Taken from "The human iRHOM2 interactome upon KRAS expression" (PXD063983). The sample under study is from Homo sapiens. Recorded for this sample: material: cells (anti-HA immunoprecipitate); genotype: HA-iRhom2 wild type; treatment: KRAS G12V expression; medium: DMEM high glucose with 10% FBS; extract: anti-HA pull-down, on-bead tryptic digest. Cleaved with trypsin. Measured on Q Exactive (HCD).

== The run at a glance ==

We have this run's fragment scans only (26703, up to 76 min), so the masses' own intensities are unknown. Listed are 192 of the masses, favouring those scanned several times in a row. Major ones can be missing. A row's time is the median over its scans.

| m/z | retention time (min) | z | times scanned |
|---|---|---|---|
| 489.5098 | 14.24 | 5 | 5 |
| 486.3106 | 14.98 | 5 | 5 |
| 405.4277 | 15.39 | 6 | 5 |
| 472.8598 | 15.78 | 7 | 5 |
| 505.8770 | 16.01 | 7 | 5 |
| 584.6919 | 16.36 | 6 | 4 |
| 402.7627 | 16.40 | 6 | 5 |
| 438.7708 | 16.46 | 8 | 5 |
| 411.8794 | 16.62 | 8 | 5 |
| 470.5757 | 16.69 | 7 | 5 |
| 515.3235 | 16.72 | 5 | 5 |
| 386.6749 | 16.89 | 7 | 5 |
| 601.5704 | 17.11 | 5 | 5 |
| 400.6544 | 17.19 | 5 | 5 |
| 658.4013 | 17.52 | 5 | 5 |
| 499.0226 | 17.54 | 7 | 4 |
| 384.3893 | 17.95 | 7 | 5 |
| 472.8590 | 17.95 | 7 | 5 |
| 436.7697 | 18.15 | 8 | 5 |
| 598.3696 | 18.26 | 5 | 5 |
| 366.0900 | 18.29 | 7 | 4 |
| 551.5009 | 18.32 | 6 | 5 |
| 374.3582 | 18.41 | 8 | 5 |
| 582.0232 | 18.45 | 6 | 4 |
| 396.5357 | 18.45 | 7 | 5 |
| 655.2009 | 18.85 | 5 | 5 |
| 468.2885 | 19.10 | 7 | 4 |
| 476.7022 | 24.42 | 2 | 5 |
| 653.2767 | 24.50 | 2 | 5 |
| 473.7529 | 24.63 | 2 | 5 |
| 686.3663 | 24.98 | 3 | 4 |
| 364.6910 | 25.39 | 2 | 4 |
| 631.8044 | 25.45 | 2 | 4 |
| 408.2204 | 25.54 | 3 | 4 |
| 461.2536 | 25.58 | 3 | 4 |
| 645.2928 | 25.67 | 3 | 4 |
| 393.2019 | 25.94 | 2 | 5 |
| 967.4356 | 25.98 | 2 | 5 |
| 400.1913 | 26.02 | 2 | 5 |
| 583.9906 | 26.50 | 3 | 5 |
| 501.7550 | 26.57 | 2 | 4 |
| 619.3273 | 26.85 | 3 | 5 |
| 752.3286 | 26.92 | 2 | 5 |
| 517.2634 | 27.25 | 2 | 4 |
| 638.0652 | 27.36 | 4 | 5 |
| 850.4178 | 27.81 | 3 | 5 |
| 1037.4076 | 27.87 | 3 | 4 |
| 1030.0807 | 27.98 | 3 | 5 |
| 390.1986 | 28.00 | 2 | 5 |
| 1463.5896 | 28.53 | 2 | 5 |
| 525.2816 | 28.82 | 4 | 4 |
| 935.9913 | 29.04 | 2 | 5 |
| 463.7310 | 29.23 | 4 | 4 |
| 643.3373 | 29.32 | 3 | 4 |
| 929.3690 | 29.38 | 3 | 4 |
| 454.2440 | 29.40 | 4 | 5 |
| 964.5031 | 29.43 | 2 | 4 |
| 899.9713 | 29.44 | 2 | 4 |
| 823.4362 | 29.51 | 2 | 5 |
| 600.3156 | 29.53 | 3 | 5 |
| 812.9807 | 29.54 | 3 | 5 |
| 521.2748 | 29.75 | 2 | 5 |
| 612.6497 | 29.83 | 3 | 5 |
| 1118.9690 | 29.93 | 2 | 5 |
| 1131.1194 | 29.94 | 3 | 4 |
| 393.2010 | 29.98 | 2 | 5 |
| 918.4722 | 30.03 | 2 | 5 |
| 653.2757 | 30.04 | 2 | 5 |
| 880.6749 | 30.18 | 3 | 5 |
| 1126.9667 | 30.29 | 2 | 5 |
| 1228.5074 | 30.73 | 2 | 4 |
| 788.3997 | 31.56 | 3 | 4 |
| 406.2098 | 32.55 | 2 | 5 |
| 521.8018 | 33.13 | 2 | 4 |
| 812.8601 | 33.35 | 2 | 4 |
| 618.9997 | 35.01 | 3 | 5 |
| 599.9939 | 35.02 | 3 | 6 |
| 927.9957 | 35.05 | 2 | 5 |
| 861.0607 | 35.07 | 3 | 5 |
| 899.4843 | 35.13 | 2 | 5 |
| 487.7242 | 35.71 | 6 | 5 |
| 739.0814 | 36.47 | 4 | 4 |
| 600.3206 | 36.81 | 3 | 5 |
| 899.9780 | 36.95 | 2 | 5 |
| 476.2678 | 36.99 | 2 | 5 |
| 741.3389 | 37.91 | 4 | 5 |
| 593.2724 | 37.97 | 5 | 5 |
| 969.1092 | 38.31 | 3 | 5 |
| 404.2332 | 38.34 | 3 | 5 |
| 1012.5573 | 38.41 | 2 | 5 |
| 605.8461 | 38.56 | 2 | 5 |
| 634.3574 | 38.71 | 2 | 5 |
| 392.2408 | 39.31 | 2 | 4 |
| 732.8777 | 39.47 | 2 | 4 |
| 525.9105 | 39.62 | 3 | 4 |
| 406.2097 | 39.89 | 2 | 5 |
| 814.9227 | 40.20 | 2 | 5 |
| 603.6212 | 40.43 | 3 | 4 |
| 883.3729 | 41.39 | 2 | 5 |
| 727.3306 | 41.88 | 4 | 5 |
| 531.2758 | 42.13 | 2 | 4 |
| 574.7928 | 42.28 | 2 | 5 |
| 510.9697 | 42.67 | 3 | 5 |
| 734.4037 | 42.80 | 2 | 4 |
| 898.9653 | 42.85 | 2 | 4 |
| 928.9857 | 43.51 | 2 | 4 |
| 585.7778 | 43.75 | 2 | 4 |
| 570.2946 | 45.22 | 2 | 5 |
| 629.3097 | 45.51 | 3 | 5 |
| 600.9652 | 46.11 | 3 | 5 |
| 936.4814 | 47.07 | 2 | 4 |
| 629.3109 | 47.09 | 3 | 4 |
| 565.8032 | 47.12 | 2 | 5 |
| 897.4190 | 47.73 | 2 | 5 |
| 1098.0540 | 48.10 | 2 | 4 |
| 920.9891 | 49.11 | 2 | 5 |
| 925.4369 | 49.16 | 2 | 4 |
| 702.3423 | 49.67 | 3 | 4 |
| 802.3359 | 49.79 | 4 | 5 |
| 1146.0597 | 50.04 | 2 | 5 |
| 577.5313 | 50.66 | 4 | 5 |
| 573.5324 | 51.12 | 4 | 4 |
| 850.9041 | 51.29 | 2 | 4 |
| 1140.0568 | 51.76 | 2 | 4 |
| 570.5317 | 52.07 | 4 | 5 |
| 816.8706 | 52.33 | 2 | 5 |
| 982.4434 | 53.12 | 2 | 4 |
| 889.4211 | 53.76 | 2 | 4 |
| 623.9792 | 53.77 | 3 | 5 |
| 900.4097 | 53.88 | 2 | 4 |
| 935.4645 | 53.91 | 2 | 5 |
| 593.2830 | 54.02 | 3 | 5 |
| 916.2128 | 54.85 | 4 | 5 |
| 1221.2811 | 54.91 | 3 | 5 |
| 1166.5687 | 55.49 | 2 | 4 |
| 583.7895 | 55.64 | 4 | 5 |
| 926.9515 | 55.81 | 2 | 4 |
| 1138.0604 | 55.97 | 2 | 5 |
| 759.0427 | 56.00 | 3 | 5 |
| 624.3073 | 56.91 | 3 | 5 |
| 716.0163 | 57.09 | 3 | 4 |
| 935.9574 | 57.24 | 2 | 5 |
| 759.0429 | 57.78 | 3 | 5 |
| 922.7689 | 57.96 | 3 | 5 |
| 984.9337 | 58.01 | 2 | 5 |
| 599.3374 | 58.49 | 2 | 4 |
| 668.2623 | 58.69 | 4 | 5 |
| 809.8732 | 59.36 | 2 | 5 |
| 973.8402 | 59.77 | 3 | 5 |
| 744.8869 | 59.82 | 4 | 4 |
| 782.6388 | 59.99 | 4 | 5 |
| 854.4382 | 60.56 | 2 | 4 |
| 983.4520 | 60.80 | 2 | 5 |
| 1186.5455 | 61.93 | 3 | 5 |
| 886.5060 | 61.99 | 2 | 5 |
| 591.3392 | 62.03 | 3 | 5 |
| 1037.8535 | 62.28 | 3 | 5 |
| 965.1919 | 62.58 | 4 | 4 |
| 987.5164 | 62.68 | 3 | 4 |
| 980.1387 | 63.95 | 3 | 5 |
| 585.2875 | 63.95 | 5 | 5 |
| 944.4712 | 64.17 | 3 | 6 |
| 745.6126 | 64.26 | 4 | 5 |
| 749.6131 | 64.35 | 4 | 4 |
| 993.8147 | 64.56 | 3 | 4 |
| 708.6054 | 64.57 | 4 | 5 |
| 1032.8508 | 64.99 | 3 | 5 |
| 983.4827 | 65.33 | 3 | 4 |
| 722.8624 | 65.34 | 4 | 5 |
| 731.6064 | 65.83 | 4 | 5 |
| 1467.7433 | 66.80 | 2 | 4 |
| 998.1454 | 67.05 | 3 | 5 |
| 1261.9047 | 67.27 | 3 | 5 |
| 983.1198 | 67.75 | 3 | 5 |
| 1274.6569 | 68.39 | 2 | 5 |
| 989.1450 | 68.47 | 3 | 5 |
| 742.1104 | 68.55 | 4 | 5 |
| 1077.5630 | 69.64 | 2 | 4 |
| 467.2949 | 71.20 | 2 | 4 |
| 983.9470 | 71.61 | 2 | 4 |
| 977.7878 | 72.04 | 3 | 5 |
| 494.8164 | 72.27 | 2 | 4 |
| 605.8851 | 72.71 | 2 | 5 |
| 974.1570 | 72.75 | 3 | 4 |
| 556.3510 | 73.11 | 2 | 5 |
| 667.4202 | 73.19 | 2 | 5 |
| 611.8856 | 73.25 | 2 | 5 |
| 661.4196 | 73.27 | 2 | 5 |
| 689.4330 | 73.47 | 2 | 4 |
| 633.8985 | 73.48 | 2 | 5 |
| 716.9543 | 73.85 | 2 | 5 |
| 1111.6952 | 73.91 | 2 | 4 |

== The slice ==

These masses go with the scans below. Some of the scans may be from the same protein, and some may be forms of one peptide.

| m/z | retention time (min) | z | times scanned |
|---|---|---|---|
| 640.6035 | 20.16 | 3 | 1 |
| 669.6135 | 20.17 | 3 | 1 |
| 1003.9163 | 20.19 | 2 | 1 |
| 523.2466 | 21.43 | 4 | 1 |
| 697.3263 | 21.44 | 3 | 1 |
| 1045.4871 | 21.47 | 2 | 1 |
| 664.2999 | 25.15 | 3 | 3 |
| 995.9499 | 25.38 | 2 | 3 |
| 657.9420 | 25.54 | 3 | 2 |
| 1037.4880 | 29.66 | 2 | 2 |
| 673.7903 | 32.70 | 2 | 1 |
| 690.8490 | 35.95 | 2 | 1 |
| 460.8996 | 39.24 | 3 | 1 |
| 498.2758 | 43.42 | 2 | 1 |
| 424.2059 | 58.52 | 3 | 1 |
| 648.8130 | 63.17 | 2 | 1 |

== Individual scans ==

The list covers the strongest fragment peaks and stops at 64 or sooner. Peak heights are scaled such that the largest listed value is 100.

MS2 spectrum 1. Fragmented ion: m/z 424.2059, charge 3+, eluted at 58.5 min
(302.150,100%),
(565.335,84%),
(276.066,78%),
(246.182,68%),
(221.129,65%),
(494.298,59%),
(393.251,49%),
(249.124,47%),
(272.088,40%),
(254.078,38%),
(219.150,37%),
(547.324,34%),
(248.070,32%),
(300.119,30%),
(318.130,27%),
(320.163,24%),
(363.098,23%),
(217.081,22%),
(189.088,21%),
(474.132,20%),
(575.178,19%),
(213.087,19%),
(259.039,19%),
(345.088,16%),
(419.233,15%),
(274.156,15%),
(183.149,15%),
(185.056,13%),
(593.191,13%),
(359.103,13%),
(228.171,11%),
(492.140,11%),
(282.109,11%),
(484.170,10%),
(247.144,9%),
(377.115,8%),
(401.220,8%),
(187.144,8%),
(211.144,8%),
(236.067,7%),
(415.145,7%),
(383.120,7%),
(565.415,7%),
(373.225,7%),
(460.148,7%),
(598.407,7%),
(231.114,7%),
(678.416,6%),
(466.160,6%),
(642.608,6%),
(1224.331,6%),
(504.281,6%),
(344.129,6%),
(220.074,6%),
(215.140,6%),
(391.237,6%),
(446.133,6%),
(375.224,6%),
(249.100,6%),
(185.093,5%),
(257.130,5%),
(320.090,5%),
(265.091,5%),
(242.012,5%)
First choice: DC[Carbamidomethyl]SETLATFVK - 99%
Matched peaks: 228.171 -> y2-H2O, 246.182 -> y2, 248.070 -> a2, 276.066 -> b2, 300.119 -> int(SET-H2O), 302.150 -> int(ATF-H2O), 318.130 -> int(SET), 320.163 -> int(ATF), 345.088 -> b3-H2O, 359.103 -> int(C[Carbamidomethyl]SE-H2O), 363.098 -> b3, 377.115 -> int(C[Carbamidomethyl]SE), 393.251 -> y3, 419.233 -> int(ATFV), 474.132 -> b4-H2O, 492.140 -> b4, 494.298 -> y4, 547.324 -> y5-H2O, 565.335 -> y5, 575.178 -> b5-H2O, 593.191 -> b5, 678.416 -> y6

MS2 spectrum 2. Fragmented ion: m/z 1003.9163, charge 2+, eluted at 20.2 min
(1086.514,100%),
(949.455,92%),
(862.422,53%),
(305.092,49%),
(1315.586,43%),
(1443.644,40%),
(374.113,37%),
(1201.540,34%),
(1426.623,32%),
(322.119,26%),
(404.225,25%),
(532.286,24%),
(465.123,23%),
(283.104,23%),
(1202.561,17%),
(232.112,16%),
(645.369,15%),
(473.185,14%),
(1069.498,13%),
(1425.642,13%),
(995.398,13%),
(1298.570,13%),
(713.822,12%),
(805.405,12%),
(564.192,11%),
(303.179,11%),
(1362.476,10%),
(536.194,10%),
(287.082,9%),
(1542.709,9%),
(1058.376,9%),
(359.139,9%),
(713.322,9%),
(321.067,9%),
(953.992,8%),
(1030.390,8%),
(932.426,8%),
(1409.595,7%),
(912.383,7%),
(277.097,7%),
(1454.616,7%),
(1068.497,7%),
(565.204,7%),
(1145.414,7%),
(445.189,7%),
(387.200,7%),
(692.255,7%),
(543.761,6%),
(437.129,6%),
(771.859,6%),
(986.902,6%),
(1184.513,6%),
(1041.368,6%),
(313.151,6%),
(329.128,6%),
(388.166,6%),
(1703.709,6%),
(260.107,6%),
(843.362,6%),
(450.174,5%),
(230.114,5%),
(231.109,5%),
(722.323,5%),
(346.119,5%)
First choice: SGC[Carbamidomethyl]C[Carbamidomethyl]VQNDHSGC[Carbamidomethyl]IQTQR - 99%
Matched peaks: 230.114 -> int(QT), 232.112 -> int(C[Carbamidomethyl]V-CO), 260.107 -> int(C[Carbamidomethyl]V), 277.097 -> a3, 287.082 -> b3-H2O, 303.179 -> y2, 305.092 -> b3, 321.067 -> int(C[Carbamidomethyl]C[Carbamidomethyl]), 387.200 -> y3-NH3, 388.166 -> int(C[Carbamidomethyl]VQ), 404.225 -> y3, 437.129 -> a4, 465.123 -> b4, 532.286 -> y4, 536.194 -> a5, 543.761 -> y9²⁺, 564.192 -> b5, 645.369 -> y5, 692.255 -> b6, 713.322 -> y12-H2O²⁺, 713.822 -> y12-H2O²⁺ isotope, 722.323 -> y12²⁺, 771.859 -> y13²⁺, 805.405 -> y6, 843.362 -> y14-NH3²⁺, 862.422 -> y7, 932.426 -> y8-NH3, 949.455 -> y8, 995.398 -> precursor-NH3²⁺, 1030.390 -> a9, 1058.376 -> b9, 1068.497 -> y9-H2O, 1086.514 -> y9, 1145.414 -> b10, 1184.513 -> y10-NH3, 1201.540 -> y10, 1298.570 -> y11-NH3, 1315.586 -> y11, 1362.476 -> b12, 1425.642 -> y12-H2O, 1426.623 -> y12-NH3, 1443.644 -> y12, 1542.709 -> y13

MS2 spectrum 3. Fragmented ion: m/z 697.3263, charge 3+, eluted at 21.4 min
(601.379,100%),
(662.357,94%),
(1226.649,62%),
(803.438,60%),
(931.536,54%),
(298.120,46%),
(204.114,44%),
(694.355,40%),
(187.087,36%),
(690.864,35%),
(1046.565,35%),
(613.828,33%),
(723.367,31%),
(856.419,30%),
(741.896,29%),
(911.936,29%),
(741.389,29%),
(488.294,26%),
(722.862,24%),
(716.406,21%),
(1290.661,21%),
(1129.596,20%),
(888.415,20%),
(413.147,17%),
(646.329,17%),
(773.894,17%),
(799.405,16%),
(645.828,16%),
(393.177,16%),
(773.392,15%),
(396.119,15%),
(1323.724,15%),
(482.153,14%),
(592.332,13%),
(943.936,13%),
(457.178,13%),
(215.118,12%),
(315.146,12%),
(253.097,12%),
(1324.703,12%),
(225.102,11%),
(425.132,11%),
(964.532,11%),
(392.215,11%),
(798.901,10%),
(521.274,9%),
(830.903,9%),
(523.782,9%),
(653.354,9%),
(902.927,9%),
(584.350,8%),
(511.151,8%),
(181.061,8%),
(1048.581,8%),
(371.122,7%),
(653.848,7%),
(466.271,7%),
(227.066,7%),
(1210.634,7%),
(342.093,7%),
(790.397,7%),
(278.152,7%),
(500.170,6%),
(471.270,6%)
First choice: WQDDTGPPM[Oxidation]DKSDLGQKR - 99%
Matched peaks: 298.120 -> b2-NH3, 315.146 -> b2, 413.147 -> b3-NH3, 457.178 -> int(PPM[Oxidation]D), 466.271 -> y8²⁺, 471.270 -> y4-NH3, 488.294 -> y4, 523.782 -> y9²⁺, 584.350 -> y5-NH3, 601.379 -> y5, 613.828 -> y11-CH4SO²⁺, 645.828 -> y11²⁺, 646.329 -> y11²⁺ isotope, 662.357 -> y12-CH4SO²⁺, 690.864 -> y13-CH4SO²⁺, 694.355 -> y12²⁺, 716.406 -> y6, 722.862 -> y13²⁺, 723.367 -> y13²⁺ isotope, 741.389 -> y14-CH4SO²⁺, 741.896 -> y14-CH4SO²⁺ isotope, 773.392 -> y14²⁺, 773.894 -> y14²⁺ isotope, 798.901 -> y15-CH4SO²⁺, 799.405 -> y15-CH4SO²⁺ isotope, 803.438 -> y7, 830.903 -> y15²⁺, 856.419 -> y16-CH4SO²⁺, 888.415 -> y16²⁺, 931.536 -> y8, 943.936 -> y17-NH3²⁺, 1046.565 -> y9, 1129.596 -> y10-CH4SO, 1226.649 -> y11-CH4SO, 1290.661 -> y11

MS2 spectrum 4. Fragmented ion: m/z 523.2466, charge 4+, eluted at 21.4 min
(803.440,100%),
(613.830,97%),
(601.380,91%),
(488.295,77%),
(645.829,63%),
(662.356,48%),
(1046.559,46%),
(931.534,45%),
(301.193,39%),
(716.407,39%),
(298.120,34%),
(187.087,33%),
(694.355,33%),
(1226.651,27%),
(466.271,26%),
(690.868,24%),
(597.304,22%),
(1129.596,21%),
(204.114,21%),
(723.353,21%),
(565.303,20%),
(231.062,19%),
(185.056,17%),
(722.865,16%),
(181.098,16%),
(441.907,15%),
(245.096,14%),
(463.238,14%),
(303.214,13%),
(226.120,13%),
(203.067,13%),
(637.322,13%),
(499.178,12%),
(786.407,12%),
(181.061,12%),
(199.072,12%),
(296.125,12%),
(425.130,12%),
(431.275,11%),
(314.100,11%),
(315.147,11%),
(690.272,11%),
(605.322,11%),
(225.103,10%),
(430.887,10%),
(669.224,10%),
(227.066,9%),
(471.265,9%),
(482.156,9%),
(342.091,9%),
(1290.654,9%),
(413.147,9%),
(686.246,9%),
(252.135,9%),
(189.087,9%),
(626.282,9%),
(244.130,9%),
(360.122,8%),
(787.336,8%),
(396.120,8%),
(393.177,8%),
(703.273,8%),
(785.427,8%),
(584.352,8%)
The same neutral mass as scan 3, at another charge and at about the same time. Shared peaks include that scan's y7, y8, y8²⁺, y9, y11, y11²⁺, y12²⁺ and y13²⁺.
First choice: WQDDTGPPM[Oxidation]DKSDLGQKR - 99%
Matched peaks: 185.056 -> int(SD-H2O), 203.067 -> int(SD), 231.062 -> int(DD), 244.130 -> int(DK), 245.096 -> int(PM[Oxidation]), 252.135 -> int(GPP), 298.120 -> b2-NH3, 301.193 -> y5²⁺, 303.214 -> y2, 315.147 -> b2, 360.122 -> int(PM[Oxidation]D), 413.147 -> b3-NH3, 430.887 -> y11³⁺, 431.275 -> y3, 463.238 -> y12³⁺, 466.271 -> y8²⁺, 471.265 -> y4-NH3, 488.295 -> y4, 565.303 -> y10-CH4SO²⁺, 584.352 -> y5-NH3, 597.304 -> y10²⁺, 601.380 -> y5, 613.830 -> y11-CH4SO²⁺, 637.322 -> y11-NH3²⁺, 645.829 -> y11²⁺, 662.356 -> y12-CH4SO²⁺, 686.246 -> b6-NH3, 690.868 -> y13-CH4SO²⁺, 694.355 -> y12²⁺, 703.273 -> b6, 716.407 -> y6, 722.865 -> y13²⁺, 785.427 -> y7-H2O, 786.407 -> y7-NH3, 803.440 -> y7, 931.534 -> y8, 1046.559 -> y9, 1129.596 -> y10-CH4SO, 1226.651 -> y11-CH4SO, 1290.654 -> y11

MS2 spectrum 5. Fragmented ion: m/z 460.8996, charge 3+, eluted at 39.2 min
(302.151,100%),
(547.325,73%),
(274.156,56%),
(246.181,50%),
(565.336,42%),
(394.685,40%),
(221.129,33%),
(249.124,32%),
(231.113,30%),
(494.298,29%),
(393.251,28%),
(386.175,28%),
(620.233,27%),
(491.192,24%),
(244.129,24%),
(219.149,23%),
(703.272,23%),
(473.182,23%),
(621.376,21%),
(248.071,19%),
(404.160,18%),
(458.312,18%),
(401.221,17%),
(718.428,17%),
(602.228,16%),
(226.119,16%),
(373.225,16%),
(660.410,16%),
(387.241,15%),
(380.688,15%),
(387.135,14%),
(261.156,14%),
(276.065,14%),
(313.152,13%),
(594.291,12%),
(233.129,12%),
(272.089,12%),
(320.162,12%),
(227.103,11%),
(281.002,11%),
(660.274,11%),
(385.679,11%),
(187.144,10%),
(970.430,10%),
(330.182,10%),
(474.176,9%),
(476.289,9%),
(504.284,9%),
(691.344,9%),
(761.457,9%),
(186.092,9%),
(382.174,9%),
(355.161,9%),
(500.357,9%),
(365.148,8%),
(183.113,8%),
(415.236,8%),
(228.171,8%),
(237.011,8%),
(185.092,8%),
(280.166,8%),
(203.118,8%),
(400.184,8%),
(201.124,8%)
Against scan 1, this peptide measures about 110.08 Da heavier. The peaks in common include that scan's y2, y3, y4 and y5. Moved by the same mass: scan 1's b5 to 703.272 (b6 here).
First choice: KDC[Carbamidomethyl]SET[Dehydrated]LATFVK - 70%
Matched peaks: 226.119 -> b2-H2O, 227.103 -> b2-NH3, 228.171 -> y2-H2O, 244.129 -> b2, 246.181 -> y2, 302.151 -> int(ATF-H2O), 320.162 -> int(ATF), 387.135 -> b3-NH3, 393.251 -> y3, 404.160 -> b3, 473.182 -> b4-H2O, 476.289 -> y4-H2O, 491.192 -> b4, 494.298 -> y4, 547.325 -> y5-H2O, 565.336 -> y5, 602.228 -> b5-H2O, 620.233 -> b5, 660.410 -> y6-H2O, 703.272 -> b6, 761.457 -> y7, 970.430 -> b9-H2O

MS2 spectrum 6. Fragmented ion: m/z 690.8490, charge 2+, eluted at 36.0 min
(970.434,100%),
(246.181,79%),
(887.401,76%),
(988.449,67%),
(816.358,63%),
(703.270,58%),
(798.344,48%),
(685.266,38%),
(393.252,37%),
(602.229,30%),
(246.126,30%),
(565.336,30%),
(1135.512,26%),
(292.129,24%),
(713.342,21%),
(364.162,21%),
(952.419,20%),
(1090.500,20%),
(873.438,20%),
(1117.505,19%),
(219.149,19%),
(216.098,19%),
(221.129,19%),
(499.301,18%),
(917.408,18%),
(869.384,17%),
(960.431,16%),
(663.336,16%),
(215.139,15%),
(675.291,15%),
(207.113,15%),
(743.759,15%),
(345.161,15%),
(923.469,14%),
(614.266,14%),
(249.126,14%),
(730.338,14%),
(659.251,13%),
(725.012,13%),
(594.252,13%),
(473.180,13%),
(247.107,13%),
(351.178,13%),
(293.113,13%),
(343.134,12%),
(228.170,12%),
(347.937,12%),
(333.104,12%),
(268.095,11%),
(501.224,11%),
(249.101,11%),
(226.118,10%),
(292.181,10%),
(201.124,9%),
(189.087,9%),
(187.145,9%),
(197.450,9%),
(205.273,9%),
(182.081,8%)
Relative to scan 1, this peptide measures about 110.09 Da heavier. Recurring here: that scan's y2, y3 and y5. Shifted by that mass: scan 1's b3 to 473.180 (b4 here), b4 to 602.229 (b5 here), b5 to 703.270 (b6 here).
First choice: KD[Dehydrated]C[Carbamidomethyl]SETLATFVK - 60% or KDC[Carbamidomethyl]SE[Dehydrated]TLATFVK - 10% or KDC[Carbamidomethyl]S[Dehydrated]ETLATFVK - 10% or KDC[Carbamidomethyl]SET[Dehydrated]LATFVK - 5%
Matched peaks (top candidate): 187.145 -> int(TL-CO), 215.139 -> int(TL), 221.129 -> int(TF-CO), 226.118 -> b2, 228.170 -> y2-H2O, 246.181 -> y2, 249.126 -> int(TF), 343.134 -> b6-H2O²⁺, 393.252 -> y3, 473.180 -> b4, 565.336 -> y5, 602.229 -> b5, 685.266 -> b6-H2O, 703.270 -> b6, 798.344 -> b7-H2O, 816.358 -> b7, 869.384 -> b8-H2O, 887.401 -> b8, 970.434 -> b9-H2O, 988.449 -> b9, 1117.505 -> b10-H2O, 1135.512 -> b10

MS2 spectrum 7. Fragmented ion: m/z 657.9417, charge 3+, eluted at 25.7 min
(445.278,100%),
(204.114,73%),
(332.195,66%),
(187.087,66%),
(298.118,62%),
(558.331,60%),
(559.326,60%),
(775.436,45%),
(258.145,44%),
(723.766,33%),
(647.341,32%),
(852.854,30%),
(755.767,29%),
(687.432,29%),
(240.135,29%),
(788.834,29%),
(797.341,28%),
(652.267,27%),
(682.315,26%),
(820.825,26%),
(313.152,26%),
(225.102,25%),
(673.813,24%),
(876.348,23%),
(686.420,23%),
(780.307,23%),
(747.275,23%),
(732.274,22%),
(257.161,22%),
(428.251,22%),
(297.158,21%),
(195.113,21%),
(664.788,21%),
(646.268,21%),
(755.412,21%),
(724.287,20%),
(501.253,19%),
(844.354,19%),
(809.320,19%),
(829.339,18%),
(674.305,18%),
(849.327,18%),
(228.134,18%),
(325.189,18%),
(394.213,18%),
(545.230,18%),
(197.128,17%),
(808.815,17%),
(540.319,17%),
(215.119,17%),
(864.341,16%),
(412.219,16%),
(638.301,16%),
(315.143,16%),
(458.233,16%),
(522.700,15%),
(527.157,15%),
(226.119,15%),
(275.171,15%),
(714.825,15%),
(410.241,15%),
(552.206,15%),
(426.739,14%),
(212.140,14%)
First choice: WQDDTGPPM[Oxidation]DKSDLGQK and a calcium ion in place of two protons (+37.947 Da), position not fixed by the fragments - 40%
Matched peaks: 257.161 -> y2-H2O, 258.145 -> y2-NH3, 275.171 -> y2, 298.118 -> b2-NH3, 315.143 -> b2, 332.195 -> y3, 428.251 -> y4-NH3, 445.278 -> y4, 647.341 -> y6, 652.267 -> precursor-NH3³⁺, 755.767 -> b13-NH3²⁺, 775.436 -> y7, 797.341 -> y15-CH4SO²⁺, 820.825 -> b14²⁺, 829.339 -> y15²⁺, 849.327 -> b15²⁺

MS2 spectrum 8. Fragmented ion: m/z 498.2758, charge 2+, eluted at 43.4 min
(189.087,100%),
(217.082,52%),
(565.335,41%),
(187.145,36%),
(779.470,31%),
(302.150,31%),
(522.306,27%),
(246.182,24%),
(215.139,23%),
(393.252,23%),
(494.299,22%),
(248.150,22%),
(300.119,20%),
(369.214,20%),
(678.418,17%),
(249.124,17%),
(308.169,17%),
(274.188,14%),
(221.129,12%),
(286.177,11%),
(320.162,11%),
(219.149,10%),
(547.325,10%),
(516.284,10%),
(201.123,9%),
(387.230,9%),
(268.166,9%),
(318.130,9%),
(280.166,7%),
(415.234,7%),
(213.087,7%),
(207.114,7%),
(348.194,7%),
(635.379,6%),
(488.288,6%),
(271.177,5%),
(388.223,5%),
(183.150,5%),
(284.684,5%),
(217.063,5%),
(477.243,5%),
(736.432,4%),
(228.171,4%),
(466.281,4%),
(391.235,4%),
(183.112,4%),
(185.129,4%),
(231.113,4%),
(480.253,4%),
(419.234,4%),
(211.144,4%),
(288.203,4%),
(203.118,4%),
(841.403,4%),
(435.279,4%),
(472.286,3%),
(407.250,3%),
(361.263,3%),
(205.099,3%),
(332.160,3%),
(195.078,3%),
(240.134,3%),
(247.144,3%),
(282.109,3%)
Compared with scan 1, the neutral mass is about 275.06 Da lighter. Shared peaks include scan 1's y2, y3, y4, y5 and y6. Shifted by that mass: that scan's b4 to 217.082 (b2 here), b5 to 318.130 (b3 here).
First choice: SETLATFVK - 99%
Matched peaks: 185.129 -> int(LA), 187.145 -> int(TL-CO), 189.087 -> a2, 215.139 -> int(TL), 217.082 -> b2, 219.149 -> int(FV-CO), 221.129 -> int(TF-CO), 228.171 -> y2-H2O, 231.113 -> int(TF-H2O), 246.182 -> y2, 247.144 -> int(FV), 249.124 -> int(TF), 268.166 -> int(TLA-H2O), 286.177 -> int(TLA), 300.119 -> b3-H2O, 302.150 -> int(ATF-H2O), 318.130 -> b3, 320.162 -> int(ATF), 348.194 -> int(TFV), 393.252 -> y3, 494.299 -> y4, 547.325 -> y5-H2O, 565.335 -> y5, 678.418 -> y6, 779.470 -> y7

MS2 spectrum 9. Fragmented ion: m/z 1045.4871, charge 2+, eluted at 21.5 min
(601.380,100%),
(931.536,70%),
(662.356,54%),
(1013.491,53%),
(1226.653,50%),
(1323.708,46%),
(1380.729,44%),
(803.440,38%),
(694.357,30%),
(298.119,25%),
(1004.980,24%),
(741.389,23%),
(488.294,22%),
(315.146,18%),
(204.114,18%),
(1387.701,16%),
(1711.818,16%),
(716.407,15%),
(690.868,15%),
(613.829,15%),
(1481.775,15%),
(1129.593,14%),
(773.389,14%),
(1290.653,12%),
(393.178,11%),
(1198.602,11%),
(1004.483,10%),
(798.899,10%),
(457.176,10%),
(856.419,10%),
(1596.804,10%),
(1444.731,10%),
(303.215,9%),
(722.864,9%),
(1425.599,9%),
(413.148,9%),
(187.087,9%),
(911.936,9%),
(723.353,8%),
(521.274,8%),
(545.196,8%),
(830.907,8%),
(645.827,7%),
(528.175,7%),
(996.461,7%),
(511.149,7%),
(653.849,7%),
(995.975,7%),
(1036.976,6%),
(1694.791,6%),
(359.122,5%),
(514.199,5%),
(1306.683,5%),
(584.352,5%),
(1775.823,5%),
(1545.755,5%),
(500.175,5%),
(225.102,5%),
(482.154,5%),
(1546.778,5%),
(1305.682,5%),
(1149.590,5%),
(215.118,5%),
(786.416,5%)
The same neutral mass as scan 4, in a different charge state and at about the same time. Shared peaks include scan 4's y5, y6, y7, y8, y11, y11²⁺, y12²⁺ and y13²⁺.
First choice: WQDDTGPPM[Oxidation]DKSDLGQKR - 99%
Matched peaks: 298.119 -> b2-NH3, 303.215 -> y2, 315.146 -> b2, 359.122 -> int(QDD), 413.148 -> b3-NH3, 457.176 -> int(PPM[Oxidation]D), 488.294 -> y4, 528.175 -> b4-NH3, 545.196 -> b4, 584.352 -> y5-NH3, 601.380 -> y5, 613.829 -> y11-CH4SO²⁺, 645.827 -> y11²⁺, 662.356 -> y12-CH4SO²⁺, 690.868 -> y13-CH4SO²⁺, 694.357 -> y12²⁺, 716.407 -> y6, 722.864 -> y13²⁺, 741.389 -> y14-CH4SO²⁺, 773.389 -> y14²⁺, 786.416 -> y7-NH3, 798.899 -> y15-CH4SO²⁺, 803.440 -> y7, 830.907 -> y15²⁺, 931.536 -> y8, 1013.491 -> precursor-CH4SO²⁺, 1036.976 -> precursor-NH3²⁺, 1129.593 -> y10-CH4SO, 1226.653 -> y11-CH4SO, 1290.653 -> y11, 1323.708 -> y12-CH4SO, 1380.729 -> y13-CH4SO, 1387.701 -> y12, 1425.599 -> b13-CH4SO, 1444.731 -> y13, 1481.775 -> y14-CH4SO, 1545.755 -> y14, 1596.804 -> y15-CH4SO, 1711.818 -> y16-CH4SO, 1775.823 -> y16

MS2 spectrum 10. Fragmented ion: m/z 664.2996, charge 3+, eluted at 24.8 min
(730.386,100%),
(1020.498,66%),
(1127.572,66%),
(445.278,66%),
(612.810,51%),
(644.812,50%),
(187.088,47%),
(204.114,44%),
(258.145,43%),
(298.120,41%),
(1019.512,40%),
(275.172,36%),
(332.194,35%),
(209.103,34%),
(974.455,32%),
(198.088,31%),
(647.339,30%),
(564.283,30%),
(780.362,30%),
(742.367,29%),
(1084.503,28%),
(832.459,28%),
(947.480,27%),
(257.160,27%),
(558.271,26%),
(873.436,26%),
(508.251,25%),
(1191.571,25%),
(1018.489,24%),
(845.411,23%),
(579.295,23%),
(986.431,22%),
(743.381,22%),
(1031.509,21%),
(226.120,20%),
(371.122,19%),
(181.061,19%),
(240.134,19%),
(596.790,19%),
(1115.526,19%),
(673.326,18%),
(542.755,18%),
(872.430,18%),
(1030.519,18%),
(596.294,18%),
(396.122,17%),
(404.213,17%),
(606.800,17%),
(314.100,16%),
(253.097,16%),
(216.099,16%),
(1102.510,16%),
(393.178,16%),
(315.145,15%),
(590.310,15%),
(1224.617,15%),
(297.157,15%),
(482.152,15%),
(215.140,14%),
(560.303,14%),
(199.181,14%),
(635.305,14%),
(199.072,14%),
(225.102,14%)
Relative to scan 3, the neutral mass is about 99.08 Da lighter. The peaks in common include scan 3's b2. Moved by the same mass, divided by the ion's charge: scan 3's y8 to 832.459 (y7 here), y9 to 947.480 (y8 here), y11 to 1191.571 (y10 here), y11²⁺ to 596.294 (y10²⁺ here), y12²⁺ to 644.812 (y11²⁺ here).
First choice: WQDDTGPPM[Oxidation]DK[Carbamidomethyl]SDLGQK - 70%
Matched peaks: 257.160 -> y2-H2O, 258.145 -> y2-NH3, 275.172 -> y2, 298.120 -> b2-NH3, 315.145 -> b2, 332.194 -> y3, 445.278 -> y4, 560.303 -> y5, 596.294 -> y10²⁺, 596.790 -> y10²⁺ isotope, 644.812 -> y11²⁺, 647.339 -> y6, 673.326 -> y12²⁺, 832.459 -> y7, 947.480 -> y8, 1030.519 -> y9-CH4SO, 1127.572 -> y10-CH4SO, 1191.571 -> y10, 1224.617 -> y11-CH4SO

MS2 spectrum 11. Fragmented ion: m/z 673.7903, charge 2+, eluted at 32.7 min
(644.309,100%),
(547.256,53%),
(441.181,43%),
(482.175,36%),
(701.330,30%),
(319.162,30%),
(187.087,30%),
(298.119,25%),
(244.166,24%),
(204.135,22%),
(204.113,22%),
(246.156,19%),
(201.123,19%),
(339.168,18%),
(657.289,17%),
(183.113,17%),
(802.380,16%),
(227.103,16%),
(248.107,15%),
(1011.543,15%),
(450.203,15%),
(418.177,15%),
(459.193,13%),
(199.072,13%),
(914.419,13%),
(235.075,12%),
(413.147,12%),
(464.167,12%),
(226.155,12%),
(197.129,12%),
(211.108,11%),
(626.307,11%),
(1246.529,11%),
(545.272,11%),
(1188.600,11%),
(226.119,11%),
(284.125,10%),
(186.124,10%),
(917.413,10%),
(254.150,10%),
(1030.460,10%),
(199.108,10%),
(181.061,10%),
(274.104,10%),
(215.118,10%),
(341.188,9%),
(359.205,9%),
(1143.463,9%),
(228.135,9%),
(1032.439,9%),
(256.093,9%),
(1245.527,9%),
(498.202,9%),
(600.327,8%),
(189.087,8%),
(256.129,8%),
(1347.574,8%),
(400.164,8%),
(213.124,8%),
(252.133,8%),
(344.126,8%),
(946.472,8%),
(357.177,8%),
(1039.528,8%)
Against scan 9, the neutral mass is about 743.39 Da lighter. Shifted by that mass: scan 9's y11 to 547.256 (y4 here), y12 to 644.309 (y5 here), y13 to 701.330 (y6 here), y14 to 802.380 (y7 here), y16 to 1032.439 (y9 here).
First choice: WQDDTGPPMDK[Carbamidomethyl] - 70%
Matched peaks: 186.124 -> y1-H2O, 204.135 -> y1, 252.133 -> int(GPP), 256.093 -> int(DTG-H2O), 256.129 -> int(TGP), 274.104 -> int(DTG), 298.119 -> b2-NH3, 319.162 -> y2, 344.126 -> int(PMD), 413.147 -> b3-NH3, 441.181 -> int(PPMD), 450.203 -> y3, 547.256 -> y4, 626.307 -> y5-H2O, 644.309 -> y5, 701.330 -> y6, 802.380 -> y7, 917.413 -> y8, 1032.439 -> y9

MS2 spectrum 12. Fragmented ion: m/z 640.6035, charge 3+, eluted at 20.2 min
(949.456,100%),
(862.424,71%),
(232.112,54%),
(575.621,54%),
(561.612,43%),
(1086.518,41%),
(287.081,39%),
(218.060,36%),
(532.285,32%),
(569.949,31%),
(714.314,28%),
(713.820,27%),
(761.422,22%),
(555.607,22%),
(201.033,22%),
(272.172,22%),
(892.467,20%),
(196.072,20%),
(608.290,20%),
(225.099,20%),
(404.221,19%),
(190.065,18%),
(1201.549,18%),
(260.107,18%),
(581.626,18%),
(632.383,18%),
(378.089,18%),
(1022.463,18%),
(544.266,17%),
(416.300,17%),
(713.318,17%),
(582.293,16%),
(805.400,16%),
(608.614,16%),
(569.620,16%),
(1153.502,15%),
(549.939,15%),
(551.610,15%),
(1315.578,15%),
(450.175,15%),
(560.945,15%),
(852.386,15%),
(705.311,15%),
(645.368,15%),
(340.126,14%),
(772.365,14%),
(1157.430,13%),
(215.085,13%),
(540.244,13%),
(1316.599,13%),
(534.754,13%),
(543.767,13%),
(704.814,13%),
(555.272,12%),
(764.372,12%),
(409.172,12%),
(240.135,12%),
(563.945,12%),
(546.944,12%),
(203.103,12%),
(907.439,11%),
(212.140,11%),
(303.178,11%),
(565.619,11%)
Relative to scan 2, the neutral mass is about 87.03 Da lighter. The peaks in common include scan 2's y5, y6, y7, y8, y9, y9²⁺, y10 and y11. Shifted by that mass: that scan's b3 to 218.060 (b2 here), b4 to 378.089 (b3 here).
First choice: GC[Carbamidomethyl]C[Carbamidomethyl]VQNDHSGC[Carbamidomethyl]IQTQR - 99%
Matched peaks: 190.065 -> a2, 218.060 -> b2, 303.178 -> y2, 340.126 -> int(DHS), 378.089 -> b3, 404.221 -> y3, 532.285 -> y4, 534.754 -> y9-H2O²⁺, 543.767 -> y9²⁺, 544.266 -> y9²⁺ isotope, 645.368 -> y5, 713.318 -> y12-H2O²⁺, 713.820 -> y12-NH3²⁺, 805.400 -> y6, 862.424 -> y7, 949.456 -> y8, 1086.518 -> y9, 1201.549 -> y10, 1315.578 -> y11

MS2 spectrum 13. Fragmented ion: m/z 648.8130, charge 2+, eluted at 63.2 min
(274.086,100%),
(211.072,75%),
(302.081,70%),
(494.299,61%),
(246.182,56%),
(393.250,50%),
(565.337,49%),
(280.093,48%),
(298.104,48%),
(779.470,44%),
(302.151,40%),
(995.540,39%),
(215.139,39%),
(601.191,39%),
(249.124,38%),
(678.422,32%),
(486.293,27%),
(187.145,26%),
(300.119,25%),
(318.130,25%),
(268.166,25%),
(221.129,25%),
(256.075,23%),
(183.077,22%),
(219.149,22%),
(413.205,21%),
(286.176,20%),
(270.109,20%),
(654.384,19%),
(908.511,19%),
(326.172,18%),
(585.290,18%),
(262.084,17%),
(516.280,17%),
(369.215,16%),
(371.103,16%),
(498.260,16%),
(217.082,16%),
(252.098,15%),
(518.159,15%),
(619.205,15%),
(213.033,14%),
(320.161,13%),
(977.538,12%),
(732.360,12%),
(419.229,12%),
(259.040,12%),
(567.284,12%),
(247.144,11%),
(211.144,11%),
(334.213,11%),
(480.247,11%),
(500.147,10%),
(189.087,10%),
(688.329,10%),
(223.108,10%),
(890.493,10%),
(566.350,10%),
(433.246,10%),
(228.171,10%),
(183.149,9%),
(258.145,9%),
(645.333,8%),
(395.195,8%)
Compared with scan 1, this peptide measures about 26.02 Da heavier. The peaks in common include scan 1's y2, y3, y4, y5 and y6. Shifted by that mass: that scan's b2 to 302.081, b4 to 518.159, b5 to 619.205.
First choice: [Delta:H(2)C(2)]-DC[Carbamidomethyl]SETLATFVK - 90%
Matched peaks: 187.145 -> int(TL-CO), 189.087 -> int(SE-CO), 215.139 -> int(TL), 217.082 -> int(SE), 219.149 -> int(FV-CO), 221.129 -> int(TF-CO), 228.171 -> y2-H2O, 246.182 -> y2, 247.144 -> int(FV), 249.124 -> int(TF), 268.166 -> int(TLA-H2O), 274.086 -> a2, 286.176 -> int(TLA), 300.119 -> int(SET-H2O), 302.081 -> b2, 302.151 -> int(ATF-H2O), 318.130 -> int(SET), 320.161 -> int(ATF), 371.103 -> b3-H2O, 393.250 -> y3, 419.229 -> int(ATFV), 433.246 -> int(LATF), 494.299 -> y4, 500.147 -> b4-H2O, 518.159 -> b4, 565.337 -> y5, 601.191 -> b5-H2O, 619.205 -> b5, 678.422 -> y6, 779.470 -> y7, 890.493 -> y8-H2O, 908.511 -> y8, 977.538 -> y9-H2O, 995.540 -> y9

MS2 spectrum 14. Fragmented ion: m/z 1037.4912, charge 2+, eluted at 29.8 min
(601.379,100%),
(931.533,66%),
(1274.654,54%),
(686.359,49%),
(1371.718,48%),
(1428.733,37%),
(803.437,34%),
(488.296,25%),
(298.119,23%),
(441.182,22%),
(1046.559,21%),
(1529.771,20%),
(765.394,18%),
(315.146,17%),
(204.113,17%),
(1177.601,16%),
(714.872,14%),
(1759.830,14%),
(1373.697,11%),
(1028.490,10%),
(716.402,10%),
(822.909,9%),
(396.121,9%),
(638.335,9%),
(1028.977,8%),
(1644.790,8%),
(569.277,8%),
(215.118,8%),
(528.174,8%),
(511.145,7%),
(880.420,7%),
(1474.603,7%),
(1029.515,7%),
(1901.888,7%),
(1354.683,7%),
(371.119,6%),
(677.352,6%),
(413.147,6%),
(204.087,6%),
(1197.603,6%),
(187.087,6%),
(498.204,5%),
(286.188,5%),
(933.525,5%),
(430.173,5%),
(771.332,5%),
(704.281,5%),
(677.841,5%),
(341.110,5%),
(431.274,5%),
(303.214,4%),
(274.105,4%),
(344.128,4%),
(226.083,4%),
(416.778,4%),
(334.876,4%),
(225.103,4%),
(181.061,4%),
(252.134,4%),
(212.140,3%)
Relative to scan 3, this peptide measures about 15.99 Da lighter. Shared peaks include that scan's b2, y4, y5, y6, y7, y8 and y9. Shifted by that mass, divided by the ion's charge: scan 3's y11 to 1274.654, y12²⁺ to 686.359, y13²⁺ to 714.872, y14²⁺ to 765.394, y15²⁺ to 822.909.
First choice: WQDDTGPPMDKSDLGQKR - 99%
Matched peaks: 252.134 -> int(GPP), 274.105 -> int(DTG), 286.188 -> y2-NH3, 298.119 -> b2-NH3, 303.214 -> y2, 315.146 -> b2, 344.128 -> int(PMD), 413.147 -> b3-NH3, 430.173 -> b3, 431.274 -> y3, 441.182 -> int(PPMD), 488.296 -> y4, 528.174 -> b4-NH3, 569.277 -> int(PPMDK), 601.379 -> y5, 677.352 -> y12-H2O²⁺, 677.841 -> y12-NH3²⁺, 686.359 -> y12²⁺, 714.872 -> y13²⁺, 716.402 -> y6, 765.394 -> y14²⁺, 803.437 -> y7, 822.909 -> y15²⁺, 880.420 -> y16²⁺, 931.533 -> y8, 1028.490 -> precursor-H2O²⁺, 1028.977 -> precursor-NH3²⁺, 1046.559 -> y9, 1177.601 -> y10, 1274.654 -> y11, 1354.683 -> y12-NH3, 1371.718 -> y12, 1428.733 -> y13, 1529.771 -> y14, 1644.790 -> y15, 1759.830 -> y16

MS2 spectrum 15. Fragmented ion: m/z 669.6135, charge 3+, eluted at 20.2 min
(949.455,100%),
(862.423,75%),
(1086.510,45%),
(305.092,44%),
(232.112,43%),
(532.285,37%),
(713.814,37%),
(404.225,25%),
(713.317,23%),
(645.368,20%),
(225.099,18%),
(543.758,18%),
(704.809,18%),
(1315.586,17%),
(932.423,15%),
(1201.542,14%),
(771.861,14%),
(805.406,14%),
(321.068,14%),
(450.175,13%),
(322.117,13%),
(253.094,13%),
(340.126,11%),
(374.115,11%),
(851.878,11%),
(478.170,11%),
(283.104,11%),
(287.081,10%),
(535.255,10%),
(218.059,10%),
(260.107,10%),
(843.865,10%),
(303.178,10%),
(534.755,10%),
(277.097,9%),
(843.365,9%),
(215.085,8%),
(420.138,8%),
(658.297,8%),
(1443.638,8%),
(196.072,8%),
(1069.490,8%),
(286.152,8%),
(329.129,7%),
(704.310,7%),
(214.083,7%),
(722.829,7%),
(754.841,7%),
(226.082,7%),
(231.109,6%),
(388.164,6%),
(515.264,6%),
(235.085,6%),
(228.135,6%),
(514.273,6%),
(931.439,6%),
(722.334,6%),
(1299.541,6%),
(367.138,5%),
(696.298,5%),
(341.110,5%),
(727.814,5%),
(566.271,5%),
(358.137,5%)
Same neutral mass as scan 2, at another charge and at about the same time. Shared peaks include scan 2's y8, y9, y9²⁺, y10, y11, y12, y12²⁺ and y13²⁺.
First choice: SGC[Carbamidomethyl]C[Carbamidomethyl]VQNDHSGC[Carbamidomethyl]IQTQR - 99%
Matched peaks: 218.059 -> int(GC[Carbamidomethyl]), 225.099 -> int(HS), 228.135 -> int(VQ), 232.112 -> int(C[Carbamidomethyl]V-CO), 253.094 -> int(DH), 260.107 -> int(C[Carbamidomethyl]V), 277.097 -> a3, 286.152 -> y2-NH3, 287.081 -> b3-H2O, 303.178 -> y2, 305.092 -> b3, 321.068 -> int(C[Carbamidomethyl]C[Carbamidomethyl]), 322.117 -> int(DHS-H2O), 340.126 -> int(DHS), 358.137 -> int(QND), 367.138 -> int(NDH), 388.164 -> int(C[Carbamidomethyl]VQ), 404.225 -> y3, 420.138 -> int(C[Carbamidomethyl]C[Carbamidomethyl]V), 514.273 -> y4-H2O, 515.264 -> y4-NH3, 532.285 -> y4, 534.755 -> y9-H2O²⁺, 535.255 -> y9-NH3²⁺, 543.758 -> y9²⁺, 645.368 -> y5, 658.297 -> y11²⁺, 713.317 -> y12-H2O²⁺, 713.814 -> y12-NH3²⁺, 722.334 -> y12²⁺, 771.861 -> y13²⁺, 805.406 -> y6, 843.365 -> y14-NH3²⁺, 843.865 -> y14-NH3²⁺ isotope, 851.878 -> y14²⁺, 862.423 -> y7, 931.439 -> y8-H2O, 932.423 -> y8-NH3, 949.455 -> y8, 1069.490 -> y9-NH3, 1086.510 -> y9, 1201.542 -> y10, 1315.586 -> y11, 1443.638 -> y12

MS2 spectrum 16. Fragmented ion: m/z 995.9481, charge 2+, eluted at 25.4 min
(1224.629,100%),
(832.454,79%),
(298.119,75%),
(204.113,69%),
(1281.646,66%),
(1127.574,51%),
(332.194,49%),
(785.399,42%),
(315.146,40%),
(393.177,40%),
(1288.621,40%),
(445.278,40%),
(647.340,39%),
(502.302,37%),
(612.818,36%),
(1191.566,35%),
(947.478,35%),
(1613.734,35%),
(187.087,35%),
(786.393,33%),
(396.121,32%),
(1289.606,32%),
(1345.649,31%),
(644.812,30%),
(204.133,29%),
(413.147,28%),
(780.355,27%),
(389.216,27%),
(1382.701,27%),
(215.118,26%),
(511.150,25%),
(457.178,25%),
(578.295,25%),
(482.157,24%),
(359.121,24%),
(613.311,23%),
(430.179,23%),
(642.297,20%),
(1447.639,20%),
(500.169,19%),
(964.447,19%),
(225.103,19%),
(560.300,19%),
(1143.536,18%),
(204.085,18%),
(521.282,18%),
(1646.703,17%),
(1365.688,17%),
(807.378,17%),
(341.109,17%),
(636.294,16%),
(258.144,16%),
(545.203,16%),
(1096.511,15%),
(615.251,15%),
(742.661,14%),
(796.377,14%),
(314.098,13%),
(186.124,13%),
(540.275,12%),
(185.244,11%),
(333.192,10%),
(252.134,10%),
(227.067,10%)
Against scan 3, this peptide measures about 99.08 Da lighter. Shared peaks include scan 3's b2. Moved by the same mass, divided by the ion's charge: that scan's y8 to 832.454 (y7 here), y9 to 947.478 (y8 here), y11 to 1191.566 (y10 here), y12²⁺ to 644.812 (y11²⁺ here).
First choice: WQDDTGPPM[Oxidation]DK[Carbamidomethyl]SDLGQK - 65% or WQDDTGPP[Oxidation]MDK[Carbamidomethyl]SDLGQK - 5%
Matched peaks (top candidate): 252.134 -> int(GPP), 258.144 -> y2-NH3, 298.119 -> b2-NH3, 315.146 -> b2, 332.194 -> y3, 359.121 -> int(QDD), 413.147 -> b3-NH3, 430.179 -> b3, 445.278 -> y4, 457.178 -> int(PPM[Oxidation]D), 545.203 -> b4, 560.300 -> y5, 612.818 -> y11-CH4SO²⁺, 636.294 -> y11-NH3²⁺, 642.297 -> int(PPM[Oxidation]DK[Carbamidomethyl]), 644.812 -> y11²⁺, 647.340 -> y6, 832.454 -> y7, 947.478 -> y8, 1127.574 -> y10-CH4SO, 1191.566 -> y10, 1224.629 -> y11-CH4SO, 1281.646 -> y12-CH4SO, 1288.621 -> y11, 1345.649 -> y12, 1382.701 -> y13-CH4SO

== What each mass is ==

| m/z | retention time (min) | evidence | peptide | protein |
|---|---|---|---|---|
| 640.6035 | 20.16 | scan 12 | GC[Carbamidomethyl]C[Carbamidomethyl]VQNDHSGC[Carbamidomethyl]IQTQR | RHBDF2 |
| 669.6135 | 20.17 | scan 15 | SGC[Carbamidomethyl]C[Carbamidomethyl]VQNDHSGC[Carbamidomethyl]IQTQR | RHBDF2 |
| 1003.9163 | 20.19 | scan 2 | SGC[Carbamidomethyl]C[Carbamidomethyl]VQNDHSGC[Carbamidomethyl]IQTQR | RHBDF2 |
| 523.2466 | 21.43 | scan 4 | WQDDTGPPM[Oxidation]DKSDLGQKR | RHBDF2 |
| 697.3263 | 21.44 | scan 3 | WQDDTGPPM[Oxidation]DKSDLGQKR | RHBDF2 |
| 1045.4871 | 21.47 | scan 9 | WQDDTGPPM[Oxidation]DKSDLGQKR | RHBDF2 |
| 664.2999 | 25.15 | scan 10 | WQDDTGPPM[Oxidation]DK[Carbamidomethyl]SDLGQK (uncertain) | RHBDF2, if the peptide is right |
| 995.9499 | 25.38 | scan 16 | WQDDTGPPM[Oxidation]DK[Carbamidomethyl]SDLGQK (uncertain) | RHBDF2, if the peptide is right |
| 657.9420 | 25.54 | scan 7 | WQDDTGPPM[Oxidation]DKSDLGQK + a calcium ion in place of two protons (+37.947 Da) (site open) (only a guess) | RHBDF2, if the peptide is right |
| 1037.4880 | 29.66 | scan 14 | WQDDTGPPMDKSDLGQKR | RHBDF2 |
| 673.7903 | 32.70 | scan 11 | WQDDTGPPMDK[Carbamidomethyl] (uncertain) | RHBDF2, if the peptide is right |
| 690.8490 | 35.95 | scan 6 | KD[Dehydrated]C[Carbamidomethyl]SETLATFVK (site uncertain) | RHBDF2 |
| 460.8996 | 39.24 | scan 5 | KDC[Carbamidomethyl]SET[Dehydrated]LATFVK (uncertain) | RHBDF2, if the peptide is right |
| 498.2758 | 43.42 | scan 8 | SETLATFVK | RHBDF2 |
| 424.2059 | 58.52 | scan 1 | DC[Carbamidomethyl]SETLATFVK | RHBDF2 |
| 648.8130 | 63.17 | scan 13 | [Delta:H(2)C(2)]-DC[Carbamidomethyl]SETLATFVK | RHBDF2 |

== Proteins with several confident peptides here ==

- Scans 1, 2, 3, 4, 6, 8, 9, 12, 13, 14 and 15: 6 peptides of Inactive rhomboid protein 2 (RHBDF2, Q6PJF5). These scans cover residues 497-543 of its 856 residues. Scans 5, 7, 10, 11 and 16 may belong here too.